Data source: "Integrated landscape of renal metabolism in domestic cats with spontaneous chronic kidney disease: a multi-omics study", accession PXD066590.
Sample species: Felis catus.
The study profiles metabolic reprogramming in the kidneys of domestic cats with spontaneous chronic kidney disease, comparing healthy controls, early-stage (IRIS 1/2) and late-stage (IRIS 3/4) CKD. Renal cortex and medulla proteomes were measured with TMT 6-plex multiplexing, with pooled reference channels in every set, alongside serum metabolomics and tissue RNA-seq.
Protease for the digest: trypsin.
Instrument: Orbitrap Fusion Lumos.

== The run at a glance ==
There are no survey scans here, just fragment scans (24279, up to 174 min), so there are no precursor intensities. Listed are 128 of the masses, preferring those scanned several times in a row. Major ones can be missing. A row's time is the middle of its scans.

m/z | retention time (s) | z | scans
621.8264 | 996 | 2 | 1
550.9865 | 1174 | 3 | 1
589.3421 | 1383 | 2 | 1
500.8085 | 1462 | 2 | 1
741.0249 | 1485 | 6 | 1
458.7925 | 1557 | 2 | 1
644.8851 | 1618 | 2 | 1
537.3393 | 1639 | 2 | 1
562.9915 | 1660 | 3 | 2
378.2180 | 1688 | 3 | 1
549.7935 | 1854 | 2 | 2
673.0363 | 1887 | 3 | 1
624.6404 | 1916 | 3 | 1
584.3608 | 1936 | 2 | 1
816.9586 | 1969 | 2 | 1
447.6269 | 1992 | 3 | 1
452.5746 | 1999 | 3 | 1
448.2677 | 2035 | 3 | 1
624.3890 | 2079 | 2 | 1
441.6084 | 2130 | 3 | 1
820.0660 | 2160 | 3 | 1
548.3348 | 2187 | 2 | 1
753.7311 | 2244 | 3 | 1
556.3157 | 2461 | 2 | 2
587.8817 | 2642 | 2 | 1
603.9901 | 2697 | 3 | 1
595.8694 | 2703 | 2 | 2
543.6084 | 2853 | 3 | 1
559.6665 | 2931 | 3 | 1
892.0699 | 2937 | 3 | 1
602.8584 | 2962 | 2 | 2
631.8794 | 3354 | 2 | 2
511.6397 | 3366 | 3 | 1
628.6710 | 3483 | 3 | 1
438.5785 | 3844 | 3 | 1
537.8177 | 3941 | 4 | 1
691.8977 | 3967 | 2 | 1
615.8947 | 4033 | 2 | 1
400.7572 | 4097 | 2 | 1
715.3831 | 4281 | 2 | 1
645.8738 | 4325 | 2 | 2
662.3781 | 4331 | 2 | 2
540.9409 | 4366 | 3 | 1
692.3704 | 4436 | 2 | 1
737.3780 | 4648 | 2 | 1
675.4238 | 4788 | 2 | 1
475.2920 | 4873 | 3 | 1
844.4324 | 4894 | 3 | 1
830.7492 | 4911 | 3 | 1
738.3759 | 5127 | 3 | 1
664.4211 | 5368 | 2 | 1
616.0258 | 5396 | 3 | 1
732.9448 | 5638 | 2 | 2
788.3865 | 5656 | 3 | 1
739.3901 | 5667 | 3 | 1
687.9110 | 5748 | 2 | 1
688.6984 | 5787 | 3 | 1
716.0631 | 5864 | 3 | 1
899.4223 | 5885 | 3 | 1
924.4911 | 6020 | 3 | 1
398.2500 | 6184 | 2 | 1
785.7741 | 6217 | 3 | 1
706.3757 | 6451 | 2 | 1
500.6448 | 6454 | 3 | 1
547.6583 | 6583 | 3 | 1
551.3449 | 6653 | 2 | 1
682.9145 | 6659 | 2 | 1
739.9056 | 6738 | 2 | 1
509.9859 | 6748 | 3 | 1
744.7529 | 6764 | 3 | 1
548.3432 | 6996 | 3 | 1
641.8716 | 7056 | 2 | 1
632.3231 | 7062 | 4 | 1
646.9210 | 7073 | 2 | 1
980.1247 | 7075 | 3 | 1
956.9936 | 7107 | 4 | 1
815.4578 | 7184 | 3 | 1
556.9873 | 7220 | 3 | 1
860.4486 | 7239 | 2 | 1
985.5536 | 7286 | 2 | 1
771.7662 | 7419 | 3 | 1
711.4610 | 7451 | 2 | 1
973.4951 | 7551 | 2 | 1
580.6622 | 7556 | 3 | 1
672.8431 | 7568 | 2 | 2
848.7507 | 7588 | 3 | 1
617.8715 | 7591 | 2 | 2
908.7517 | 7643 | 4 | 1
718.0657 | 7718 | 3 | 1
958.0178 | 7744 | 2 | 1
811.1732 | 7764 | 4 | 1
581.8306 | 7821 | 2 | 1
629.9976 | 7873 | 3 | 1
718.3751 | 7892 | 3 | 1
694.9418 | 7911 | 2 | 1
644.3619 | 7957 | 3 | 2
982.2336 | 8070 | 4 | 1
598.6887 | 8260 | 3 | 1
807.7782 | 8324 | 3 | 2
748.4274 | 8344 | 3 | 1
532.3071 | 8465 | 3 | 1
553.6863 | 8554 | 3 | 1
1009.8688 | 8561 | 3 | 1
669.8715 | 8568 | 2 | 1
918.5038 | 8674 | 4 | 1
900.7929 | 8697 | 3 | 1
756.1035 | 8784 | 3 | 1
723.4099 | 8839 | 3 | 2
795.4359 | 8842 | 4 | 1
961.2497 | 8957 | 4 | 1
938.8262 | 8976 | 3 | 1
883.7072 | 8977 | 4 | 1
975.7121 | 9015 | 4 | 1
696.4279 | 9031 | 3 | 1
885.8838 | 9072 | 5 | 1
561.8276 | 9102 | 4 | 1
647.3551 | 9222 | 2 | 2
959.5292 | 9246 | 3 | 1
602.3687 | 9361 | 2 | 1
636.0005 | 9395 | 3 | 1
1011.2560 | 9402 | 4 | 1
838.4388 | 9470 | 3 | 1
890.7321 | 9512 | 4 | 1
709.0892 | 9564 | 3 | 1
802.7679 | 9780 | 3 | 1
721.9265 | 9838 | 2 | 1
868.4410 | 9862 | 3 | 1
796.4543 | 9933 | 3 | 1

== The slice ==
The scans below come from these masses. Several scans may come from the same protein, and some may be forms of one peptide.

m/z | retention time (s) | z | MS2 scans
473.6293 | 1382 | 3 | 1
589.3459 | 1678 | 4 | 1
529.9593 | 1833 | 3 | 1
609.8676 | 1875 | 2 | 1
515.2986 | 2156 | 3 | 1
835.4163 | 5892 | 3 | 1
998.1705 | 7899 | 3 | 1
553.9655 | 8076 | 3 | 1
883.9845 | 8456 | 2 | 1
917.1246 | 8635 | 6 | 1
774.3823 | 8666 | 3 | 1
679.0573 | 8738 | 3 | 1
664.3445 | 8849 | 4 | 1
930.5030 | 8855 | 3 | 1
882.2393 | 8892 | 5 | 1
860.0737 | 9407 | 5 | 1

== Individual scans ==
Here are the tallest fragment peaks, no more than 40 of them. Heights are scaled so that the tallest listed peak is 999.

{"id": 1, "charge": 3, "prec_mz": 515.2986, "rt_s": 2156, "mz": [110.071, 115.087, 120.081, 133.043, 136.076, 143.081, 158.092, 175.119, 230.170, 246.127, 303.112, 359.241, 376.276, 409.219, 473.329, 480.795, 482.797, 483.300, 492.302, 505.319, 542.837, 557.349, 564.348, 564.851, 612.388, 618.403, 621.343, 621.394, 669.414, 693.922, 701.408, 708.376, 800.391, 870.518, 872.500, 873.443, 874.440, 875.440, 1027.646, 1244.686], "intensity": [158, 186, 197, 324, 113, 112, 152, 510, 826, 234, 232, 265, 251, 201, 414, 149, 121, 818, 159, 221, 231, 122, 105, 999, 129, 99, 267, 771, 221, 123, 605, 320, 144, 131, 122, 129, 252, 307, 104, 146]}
Ions assigned: a2 at 115.087, imm(C(cam)) at 133.043, b2 at 143.081, y1-NH3 at 158.092, y1 at 175.119, intact tag at 230.170, b3 at 303.112, y3 at 359.241, y7-H2O++ at 505.319, y8++ at 564.851, y9-H2O++ at 612.388, y9++ at 621.394, PK(tmt)VD internal at 669.414, y10++ at 701.408, y7 at 1027.646
Potential peptides:
* AAC(cam)LTPK(tmt)VDALR: secure
Protein: Albumin (ALB, P49064)

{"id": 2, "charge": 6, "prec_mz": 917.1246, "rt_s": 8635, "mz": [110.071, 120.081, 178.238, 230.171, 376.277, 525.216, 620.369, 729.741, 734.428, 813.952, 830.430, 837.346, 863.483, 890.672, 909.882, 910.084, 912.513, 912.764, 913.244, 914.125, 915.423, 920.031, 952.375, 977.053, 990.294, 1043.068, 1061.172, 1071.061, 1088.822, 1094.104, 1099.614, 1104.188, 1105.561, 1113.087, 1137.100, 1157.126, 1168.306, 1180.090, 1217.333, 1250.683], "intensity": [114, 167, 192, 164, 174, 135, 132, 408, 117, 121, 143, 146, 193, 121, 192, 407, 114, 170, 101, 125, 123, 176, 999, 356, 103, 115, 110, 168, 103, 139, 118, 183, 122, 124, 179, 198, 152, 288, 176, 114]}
Ions assigned: imm(H) at 110.071, imm(F) at 120.081, intact tag at 230.171, y1 at 376.277, y14+++ at 729.741, y9++ at 813.952, b5 at 837.346, y10++ at 863.483, parent-NH3^6 at 914.125, y11++ at 920.031, b6 at 952.375, y12++ at 977.053, b23+++ at 1061.172, y14++ at 1094.104, b24+++ at 1104.188, y23+++ at 1168.306, y24+++ at 1217.333
Potential peptides:
* (tmt)-C(cam)C(cam)ATDDPPAC(cam)YAHVFDEFK(tmt)PLVEEPHNLVK(tmt)TNC(cam)ELFEK(tmt) selected as M+1: favoured
* (tmt)-C(cam)C(cam)ATDDPPAC(cam)YAHVFDEFK(tmt)PLVEEPHN(deam)LVK(tmt)TNC(cam)ELFEK(tmt): outside chance
The 1 Da shift has two readings: isotope or deamidation.
Protein: Albumin (ALB, P49064)

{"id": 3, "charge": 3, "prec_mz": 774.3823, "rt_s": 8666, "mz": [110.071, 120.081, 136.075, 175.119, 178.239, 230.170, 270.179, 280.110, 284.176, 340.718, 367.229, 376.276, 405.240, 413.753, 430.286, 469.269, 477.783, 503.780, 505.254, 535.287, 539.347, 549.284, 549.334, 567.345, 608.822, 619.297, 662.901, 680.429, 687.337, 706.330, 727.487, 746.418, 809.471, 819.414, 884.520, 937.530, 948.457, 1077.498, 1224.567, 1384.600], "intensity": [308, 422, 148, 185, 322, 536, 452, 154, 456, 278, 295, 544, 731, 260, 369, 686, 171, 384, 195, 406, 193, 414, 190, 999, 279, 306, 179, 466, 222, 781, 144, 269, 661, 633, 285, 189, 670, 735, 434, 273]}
Ions assigned: imm(H) at 110.071, imm(F) at 120.081, y1 at 175.119, intact tag at 230.170, b3++ at 284.176, b4++ at 340.718, b5++ at 405.240, b2 at 430.286, b6++ at 469.269, y5 at 505.254, a3 at 539.347, b7++ at 549.284, b3-H2O at 549.334, b3 at 567.345, y6 at 619.297, b4 at 680.429, b9++ at 687.337, y7 at 706.330, b5 at 809.471, y8 at 819.414, b6 at 937.530, y9 at 948.457, y10 at 1077.498, y11 at 1224.567, y12 at 1384.600
Potential peptides:
* (tmt)-ISHLEQC(cam)FEELSNMAAGR: secure
Protein: Spectrin beta chain (SPTB, A0ABI8ABE0)

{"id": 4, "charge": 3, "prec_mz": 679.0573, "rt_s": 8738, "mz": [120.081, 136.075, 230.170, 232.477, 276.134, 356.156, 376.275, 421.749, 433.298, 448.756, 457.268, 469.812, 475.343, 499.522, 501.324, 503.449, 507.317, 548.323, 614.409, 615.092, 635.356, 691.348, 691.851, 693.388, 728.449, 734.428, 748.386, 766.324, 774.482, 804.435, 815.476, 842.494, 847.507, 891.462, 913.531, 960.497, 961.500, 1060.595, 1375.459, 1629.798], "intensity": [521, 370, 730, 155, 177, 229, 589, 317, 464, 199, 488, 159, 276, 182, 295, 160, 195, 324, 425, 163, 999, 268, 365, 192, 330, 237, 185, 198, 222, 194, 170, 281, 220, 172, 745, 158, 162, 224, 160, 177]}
Ions assigned: imm(F) at 120.081, intact tag at 230.170, FQ internal at 276.134, y1 at 376.275, y2 at 433.298, b3 at 501.324, y3 at 548.323, b4 at 614.409, y4 at 635.356, b5 at 728.449, y5 at 734.428, b6 at 842.494, y6 at 847.507, b7 at 913.531, b8 at 1060.595
Potential peptides:
* (tmt)-ASLINNAFQLVSN(deam)GK(tmt): secure
Protein: Aminopeptidase (ERAP1, A0ABI7WVQ6)

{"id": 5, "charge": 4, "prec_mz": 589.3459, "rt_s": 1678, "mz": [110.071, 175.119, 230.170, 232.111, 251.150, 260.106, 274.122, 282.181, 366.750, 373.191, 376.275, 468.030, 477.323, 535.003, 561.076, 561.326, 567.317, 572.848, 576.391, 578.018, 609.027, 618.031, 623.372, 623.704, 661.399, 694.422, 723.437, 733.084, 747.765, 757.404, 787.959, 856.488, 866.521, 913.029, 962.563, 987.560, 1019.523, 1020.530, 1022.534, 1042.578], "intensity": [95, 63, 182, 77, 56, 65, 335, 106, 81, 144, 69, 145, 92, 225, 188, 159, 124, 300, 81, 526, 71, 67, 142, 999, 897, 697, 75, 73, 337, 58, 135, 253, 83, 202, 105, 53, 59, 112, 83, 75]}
Ions assigned: imm(H) at 110.071, intact tag at 230.170, C(cam)V-CO internal at 232.111, LH internal at 251.150, C(cam)V internal at 260.106, b2 at 274.122, y4++ at 366.750, b3 at 373.191, y1 at 376.275, y2 at 477.323, y10+++ at 535.003, y15++++ at 561.076, y15++++ 13C at 561.326, y8++ at 572.848, y3 at 576.391, y11+++ at 578.018, y9++ at 623.372, y12+++ at 623.704, y13+++ at 661.399, y14+++ at 694.422, y15+++ at 747.765, y11++ at 866.521
Potential peptides:
* LC(cam)VLHEK(tmt)TPVSERVTK(tmt): secure
Protein: Albumin (ALB, P49064)

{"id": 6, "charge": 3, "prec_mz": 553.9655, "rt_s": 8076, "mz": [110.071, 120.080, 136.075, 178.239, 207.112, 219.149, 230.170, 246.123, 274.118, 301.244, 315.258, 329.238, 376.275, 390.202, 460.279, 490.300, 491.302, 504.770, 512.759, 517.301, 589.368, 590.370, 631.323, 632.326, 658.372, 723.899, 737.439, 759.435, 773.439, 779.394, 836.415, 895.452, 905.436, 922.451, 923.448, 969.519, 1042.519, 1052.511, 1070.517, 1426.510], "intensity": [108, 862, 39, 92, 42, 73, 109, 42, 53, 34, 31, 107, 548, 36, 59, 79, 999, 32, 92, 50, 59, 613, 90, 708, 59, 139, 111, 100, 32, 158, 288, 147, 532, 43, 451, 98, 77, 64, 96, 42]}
Ions assigned: imm(F) at 120.080, intact tag at 230.170, a1 at 301.244, b1 at 329.238, y1 at 376.275, b2 at 460.279, y2 at 491.302, b3 at 517.301, y3 at 590.370, b4 at 632.326, y4 at 737.439, b5 at 779.394, b6 at 836.415, a7 at 895.452, b7-H2O at 905.436, b7 at 923.448, a8 at 1042.519, b8-H2O at 1052.511, b8 at 1070.517
Potential peptides:
* (tmt)-VMGDFGSFVDK(tmt): secure
Protein: Albumin (ALB, P49064)

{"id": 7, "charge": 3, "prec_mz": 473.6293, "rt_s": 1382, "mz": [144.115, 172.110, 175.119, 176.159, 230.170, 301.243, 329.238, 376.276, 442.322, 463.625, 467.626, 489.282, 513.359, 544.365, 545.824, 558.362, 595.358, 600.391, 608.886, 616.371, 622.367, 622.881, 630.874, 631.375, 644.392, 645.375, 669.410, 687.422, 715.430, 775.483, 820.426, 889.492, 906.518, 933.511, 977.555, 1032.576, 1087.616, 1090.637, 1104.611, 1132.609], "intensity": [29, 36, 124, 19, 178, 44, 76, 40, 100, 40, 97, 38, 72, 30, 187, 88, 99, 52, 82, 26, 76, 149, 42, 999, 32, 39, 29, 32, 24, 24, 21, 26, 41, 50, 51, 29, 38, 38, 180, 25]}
Ions assigned: y1 at 175.119, intact tag at 230.170, a1 at 301.243, b1 at 329.238, b2 at 442.322, parent-H2O+++ at 467.626, y7++ at 489.282, b3 at 513.359, y8++ at 545.824, b7++ at 558.362, b4 at 600.391, b8++ at 622.881, y3-NH3 at 644.392, SAK(tmt)E internal at 645.375, b5-H2O at 669.410, b5 at 687.422, y4-NH3 at 715.430, y6-NH3 at 889.492, y6 at 906.518, y7 at 977.555, y8 at 1090.637
Potential peptides:
* (tmt)-VLASSAK(tmt)ER: secure
Protein: Albumin (ALB, P49064)

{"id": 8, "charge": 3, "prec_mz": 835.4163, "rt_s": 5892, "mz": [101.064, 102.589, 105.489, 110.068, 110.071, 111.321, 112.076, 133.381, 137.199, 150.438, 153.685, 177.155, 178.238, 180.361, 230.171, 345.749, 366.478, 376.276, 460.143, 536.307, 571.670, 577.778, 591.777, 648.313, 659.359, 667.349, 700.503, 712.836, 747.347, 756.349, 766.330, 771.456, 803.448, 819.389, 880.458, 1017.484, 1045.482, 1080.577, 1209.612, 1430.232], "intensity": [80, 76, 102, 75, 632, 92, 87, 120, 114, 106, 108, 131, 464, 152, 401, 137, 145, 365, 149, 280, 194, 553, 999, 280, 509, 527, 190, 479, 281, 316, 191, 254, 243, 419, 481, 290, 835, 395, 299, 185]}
Ions assigned: imm(H) at 110.071, intact tag at 230.171, y1 at 376.276, y2 at 536.307, b8++ at 591.777, b9++ at 648.313, b4 at 659.359, y3 at 667.349, b10++ at 712.836, b11-H2O++ at 747.347, b11++ at 756.349, b5 at 819.389, y5 at 880.458, a7 at 1017.484, b7 at 1045.482, y7 at 1080.577, y8 at 1209.612
Potential peptides:
* (tmt)-ISNDC(cam)PEHLESINVMC(cam)K(tmt): secure
Protein: palmitoyl-protein hydrolase (LYPLAL1, A0ABI7W568)

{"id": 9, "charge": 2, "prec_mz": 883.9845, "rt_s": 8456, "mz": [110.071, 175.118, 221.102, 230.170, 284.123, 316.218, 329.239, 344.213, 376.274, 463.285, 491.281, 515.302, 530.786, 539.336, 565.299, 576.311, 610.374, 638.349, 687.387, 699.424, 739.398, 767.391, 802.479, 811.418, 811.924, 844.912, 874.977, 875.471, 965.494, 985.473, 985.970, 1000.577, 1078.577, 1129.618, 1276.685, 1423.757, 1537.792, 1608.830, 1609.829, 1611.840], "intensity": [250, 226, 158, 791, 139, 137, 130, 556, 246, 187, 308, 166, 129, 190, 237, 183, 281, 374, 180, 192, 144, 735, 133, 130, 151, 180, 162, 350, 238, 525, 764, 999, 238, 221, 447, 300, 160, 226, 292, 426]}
Ions assigned: y1 at 175.118, intact tag at 230.170, a1 at 316.218, b1 at 344.213, a2 at 463.285, b2 at 491.281, y5 at 576.311, b3 at 638.349, a4 at 739.398, b4 at 767.391, y7 at 802.479, parent-H2O++ at 874.977, parent-NH3++ at 875.471, b6 at 965.494, y9 at 1000.577, b7 at 1078.577, y10 at 1129.618, y11 at 1276.685, y12 at 1423.757
Potential peptides:
* (tmt)-NFFEPTLLSNVTR: secure
Protein: Succinate-semialdehyde dehydrogenase (ALDH5A1, A0ABI7ZDB1)

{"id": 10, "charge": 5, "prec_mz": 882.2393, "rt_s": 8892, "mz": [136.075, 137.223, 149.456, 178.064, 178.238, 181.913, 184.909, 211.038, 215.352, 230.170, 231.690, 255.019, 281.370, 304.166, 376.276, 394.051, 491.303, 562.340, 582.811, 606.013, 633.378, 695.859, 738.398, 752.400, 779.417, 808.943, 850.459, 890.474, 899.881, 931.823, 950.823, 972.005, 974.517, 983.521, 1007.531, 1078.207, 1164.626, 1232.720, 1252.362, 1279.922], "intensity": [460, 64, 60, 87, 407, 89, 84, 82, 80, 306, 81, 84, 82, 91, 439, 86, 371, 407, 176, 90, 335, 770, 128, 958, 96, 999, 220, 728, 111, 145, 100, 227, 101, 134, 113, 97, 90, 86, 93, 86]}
Ions assigned: imm(Y) at 136.075, intact tag at 230.170, GVF internal at 304.166, y1 at 376.276, y2 at 491.303, y3 at 562.340, b7++ at 582.811, y4 at 633.378, b9++ at 695.859, b10++ at 752.400, EEYK(tmt) internal at 779.417, b11++ at 808.943, b12++ at 890.474, b13++ at 972.005, b20+++ at 983.521, b14++ at 1007.531, b7 at 1164.626
Potential peptides:
* (tmt)-RHPYFYAPELLYYAEEYK(tmt)GVFTEC(cam)C(cam)EAADK(tmt): probable
Protein: Albumin (ALB, P49064)

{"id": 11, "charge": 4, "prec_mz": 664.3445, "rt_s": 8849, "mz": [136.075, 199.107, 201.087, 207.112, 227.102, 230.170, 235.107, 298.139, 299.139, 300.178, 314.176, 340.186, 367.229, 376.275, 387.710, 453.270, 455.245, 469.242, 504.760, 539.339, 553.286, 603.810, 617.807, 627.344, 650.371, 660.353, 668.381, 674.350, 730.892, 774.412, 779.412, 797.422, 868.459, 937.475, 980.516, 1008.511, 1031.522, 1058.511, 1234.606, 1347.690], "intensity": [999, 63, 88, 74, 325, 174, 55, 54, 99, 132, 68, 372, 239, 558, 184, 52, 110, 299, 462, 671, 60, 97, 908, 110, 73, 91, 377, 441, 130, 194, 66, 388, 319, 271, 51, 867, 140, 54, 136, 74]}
Ions assigned: imm(Y) at 136.075, PE-CO internal at 199.107, AE internal at 201.087, YA-CO internal at 207.112, PE internal at 227.102, intact tag at 230.170, YA internal at 235.107, APE internal at 298.139, b3++ at 314.176, PEL internal at 340.186, b1 at 367.229, y1 at 376.275, b4++ at 387.710, PELL internal at 453.270, b5++ at 469.242, b6++ at 504.760, y2 at 539.339, b7++ at 553.286, b8++ at 617.807, b3 at 627.344, y3-H2O at 650.371, y3 at 668.381, b9++ at 674.350, b10++ at 730.892, b4 at 774.412, y4-H2O at 779.412, y4 at 797.422, y5 at 868.459, b5 at 937.475, a6 at 980.516, b6 at 1008.511, y6 at 1031.522, b15++ at 1058.511, b8 at 1234.606, b9 at 1347.690
Potential peptides:
* (tmt)-HPYFYAPELLYYAEEYK(tmt): secure
Protein: Albumin (ALB, P49064)

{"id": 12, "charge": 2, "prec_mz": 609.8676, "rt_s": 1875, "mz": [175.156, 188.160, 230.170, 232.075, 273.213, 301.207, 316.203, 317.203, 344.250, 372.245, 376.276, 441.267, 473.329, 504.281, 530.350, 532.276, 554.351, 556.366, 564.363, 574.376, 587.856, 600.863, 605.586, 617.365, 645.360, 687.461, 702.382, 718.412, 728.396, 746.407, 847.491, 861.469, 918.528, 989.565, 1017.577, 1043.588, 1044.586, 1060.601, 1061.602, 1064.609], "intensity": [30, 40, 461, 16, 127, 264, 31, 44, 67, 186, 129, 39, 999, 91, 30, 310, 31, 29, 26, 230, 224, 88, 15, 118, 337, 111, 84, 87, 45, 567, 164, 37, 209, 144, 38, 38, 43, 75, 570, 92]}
Ions assigned: intact tag at 230.170, AC(cam) internal at 232.075, a1 at 273.213, b1 at 301.207, a2 at 344.250, b2 at 372.245, y1 at 376.276, y2 at 473.329, a3 at 504.281, b3 at 532.276, y3-H2O at 556.366, y3 at 574.376, parent-H2O++ at 600.863, a4 at 617.365, b4 at 645.360, y4 at 687.461, a5 at 718.412, b5-H2O at 728.396, b5 at 746.407, y5 at 847.491, y6 at 918.528
Potential peptides:
* (tmt)-AAC(cam)LTPK(tmt): secure
Protein: Albumin (ALB, P49064)

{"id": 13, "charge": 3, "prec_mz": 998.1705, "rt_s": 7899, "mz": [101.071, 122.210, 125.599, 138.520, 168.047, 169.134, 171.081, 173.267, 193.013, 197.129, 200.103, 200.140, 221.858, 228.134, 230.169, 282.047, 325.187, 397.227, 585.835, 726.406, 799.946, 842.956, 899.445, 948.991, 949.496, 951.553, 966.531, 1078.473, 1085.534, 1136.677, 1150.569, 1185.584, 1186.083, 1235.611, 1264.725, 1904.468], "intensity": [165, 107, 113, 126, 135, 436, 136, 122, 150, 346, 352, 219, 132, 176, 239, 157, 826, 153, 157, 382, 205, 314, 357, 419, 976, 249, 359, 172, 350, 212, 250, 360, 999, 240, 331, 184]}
Ions assigned: no ion series assigned
Potential peptides: not identified

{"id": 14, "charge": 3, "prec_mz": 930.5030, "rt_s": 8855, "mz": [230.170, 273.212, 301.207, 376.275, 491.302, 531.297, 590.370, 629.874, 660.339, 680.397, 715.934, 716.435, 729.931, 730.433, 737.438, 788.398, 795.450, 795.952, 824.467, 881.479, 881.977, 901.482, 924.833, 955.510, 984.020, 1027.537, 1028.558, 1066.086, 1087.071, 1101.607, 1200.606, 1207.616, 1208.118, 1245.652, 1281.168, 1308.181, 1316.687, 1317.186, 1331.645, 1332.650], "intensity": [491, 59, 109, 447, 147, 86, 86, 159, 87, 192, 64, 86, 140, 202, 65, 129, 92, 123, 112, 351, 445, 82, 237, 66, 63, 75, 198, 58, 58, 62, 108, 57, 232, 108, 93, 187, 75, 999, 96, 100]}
Relative to scan 6, the neutral mass is about 1129.61 Da heavier. The peaks in common include scan 6's y1, y2, y3 and y4.
Ions assigned: intact tag at 230.170, a1 at 273.212, b1 at 301.207, y1 at 376.275, y2 at 491.302, b3 at 531.297, y3 at 590.370, b7++ at 629.874, b4 at 660.339, b8++ at 680.397, b9++ at 729.931, b9++ 13C at 730.433, y4 at 737.438, b5 at 788.398, b10++ at 795.450, b10++ 13C at 795.952, y5 at 824.467, b6 at 901.482, parent-NH3+++ at 924.833, y7 at 1028.558, y9 at 1200.606, b18++ at 1207.616, y10 at 1331.645, y10 13C at 1332.650
Potential peptides:
* (tmt)-ATEEQLK(tmt)TVMGDFGSFVDK(tmt): secure
Protein: Albumin (ALB, P49064)

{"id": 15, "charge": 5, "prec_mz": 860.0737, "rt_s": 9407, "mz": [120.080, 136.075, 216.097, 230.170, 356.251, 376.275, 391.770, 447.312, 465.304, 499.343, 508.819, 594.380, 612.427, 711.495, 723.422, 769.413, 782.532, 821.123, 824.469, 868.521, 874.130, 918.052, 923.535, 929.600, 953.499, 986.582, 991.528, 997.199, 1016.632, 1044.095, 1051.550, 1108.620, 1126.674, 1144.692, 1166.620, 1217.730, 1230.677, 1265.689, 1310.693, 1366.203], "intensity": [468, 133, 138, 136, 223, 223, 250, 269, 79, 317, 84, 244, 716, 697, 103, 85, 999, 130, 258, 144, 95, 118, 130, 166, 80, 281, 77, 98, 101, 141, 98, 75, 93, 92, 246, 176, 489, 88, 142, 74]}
Ions assigned: imm(F) at 120.080, imm(Y) at 136.075, SQ internal at 216.097, intact tag at 230.170, y1 at 376.275, y2 at 447.312, b3 at 499.343, y3 at 594.380, b4 at 612.427, b5 at 711.495, y4 at 723.422, b6 at 782.532, y5 at 824.469, y11++ at 868.521, y18+++ at 874.130, y12++ at 918.052, y6 at 923.535, b7 at 929.600, y13++ at 986.582, y21+++ at 997.199, b8 at 1016.632, y14++ at 1044.095, y22+++ at 1051.550, y15++ at 1108.620, b9-H2O at 1126.674, b9 at 1144.692, y8 at 1166.620, y17++ at 1230.677, y9 at 1265.689, y18++ at 1310.693, y19-NH3++ at 1366.203
Potential peptides:
* (tmt)-GLVLVAFSQYLQQC(cam)PFEDHVK(tmt)LVNEVTEFAK(tmt): secure
Protein: Albumin (ALB, P49064)

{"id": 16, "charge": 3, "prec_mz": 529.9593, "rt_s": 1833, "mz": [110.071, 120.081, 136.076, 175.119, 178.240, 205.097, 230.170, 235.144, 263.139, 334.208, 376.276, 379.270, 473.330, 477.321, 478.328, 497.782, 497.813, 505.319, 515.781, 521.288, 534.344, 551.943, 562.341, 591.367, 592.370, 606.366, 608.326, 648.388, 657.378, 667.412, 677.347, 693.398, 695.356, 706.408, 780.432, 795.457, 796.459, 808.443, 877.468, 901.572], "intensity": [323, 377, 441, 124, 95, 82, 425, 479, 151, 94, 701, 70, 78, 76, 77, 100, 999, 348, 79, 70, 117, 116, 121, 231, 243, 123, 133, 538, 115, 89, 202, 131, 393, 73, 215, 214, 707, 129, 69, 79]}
Ions assigned: imm(Y) at 136.076, intact tag at 230.170, y1 at 376.276, y2 at 505.319, b2 at 521.288, y3 at 606.366, b3 at 608.326, b4-H2O at 677.347, y4 at 693.398, b4 at 695.356, y5 at 780.432, b5 at 808.443, b6-H2O at 877.468
Potential peptides:
* (tmt)-YQSSLSSTEK(tmt): secure
Protein: Aminopeptidase (ERAP1, A0ABI7WVQ6)

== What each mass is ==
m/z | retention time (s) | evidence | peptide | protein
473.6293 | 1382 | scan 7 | (tmt)-VLASSAK(tmt)ER | ALB
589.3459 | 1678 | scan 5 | LC(cam)VLHEK(tmt)TPVSERVTK(tmt) | ALB
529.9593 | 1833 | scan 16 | (tmt)-YQSSLSSTEK(tmt) | ERAP1
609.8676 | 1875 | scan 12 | (tmt)-AAC(cam)LTPK(tmt) | ALB
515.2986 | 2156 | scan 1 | AAC(cam)LTPK(tmt)VDALR | ALB
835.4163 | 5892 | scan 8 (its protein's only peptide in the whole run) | (tmt)-ISNDC(cam)PEHLESINVMC(cam)K(tmt) | LYPLAL1 (rests on one peptide)
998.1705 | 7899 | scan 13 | unassigned | -
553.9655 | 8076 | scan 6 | (tmt)-VMGDFGSFVDK(tmt) | ALB
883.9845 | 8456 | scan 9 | (tmt)-NFFEPTLLSNVTR | ALDH5A1
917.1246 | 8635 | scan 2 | (tmt)-C(cam)C(cam)ATDDPPAC(cam)YAHVFDEFK(tmt)PLVEEPHNLVK(tmt)TNC(cam)ELFEK(tmt) selected as M+1 (uncertain) | ALB
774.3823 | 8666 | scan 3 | (tmt)-ISHLEQC(cam)FEELSNMAAGR | SPTB
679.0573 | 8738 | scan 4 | (tmt)-ASLINNAFQLVSN(deam)GK(tmt) | ERAP1
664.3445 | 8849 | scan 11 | (tmt)-HPYFYAPELLYYAEEYK(tmt) | ALB
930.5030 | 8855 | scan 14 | (tmt)-ATEEQLK(tmt)TVMGDFGSFVDK(tmt) | ALB
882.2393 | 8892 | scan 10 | (tmt)-RHPYFYAPELLYYAEEYK(tmt)GVFTEC(cam)C(cam)EAADK(tmt) | ALB
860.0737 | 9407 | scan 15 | (tmt)-GLVLVAFSQYLQQC(cam)PFEDHVK(tmt)LVNEVTEFAK(tmt) | ALB

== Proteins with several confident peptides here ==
- Scans 1, 2, 5, 6, 7, 10, 11, 12, 14 and 15: 10 peptides of Albumin (ALB, P49064). These scans cover residues 45-75, 169-210, 213-221, 384-421, 484-499 and 563-581 of its 608 residues.
- Scans 4 and 16: 2 peptides of Aminopeptidase (ERAP1, A0ABI7WVQ6). These scans cover residues 673-687 and 825-834 of its 977 residues.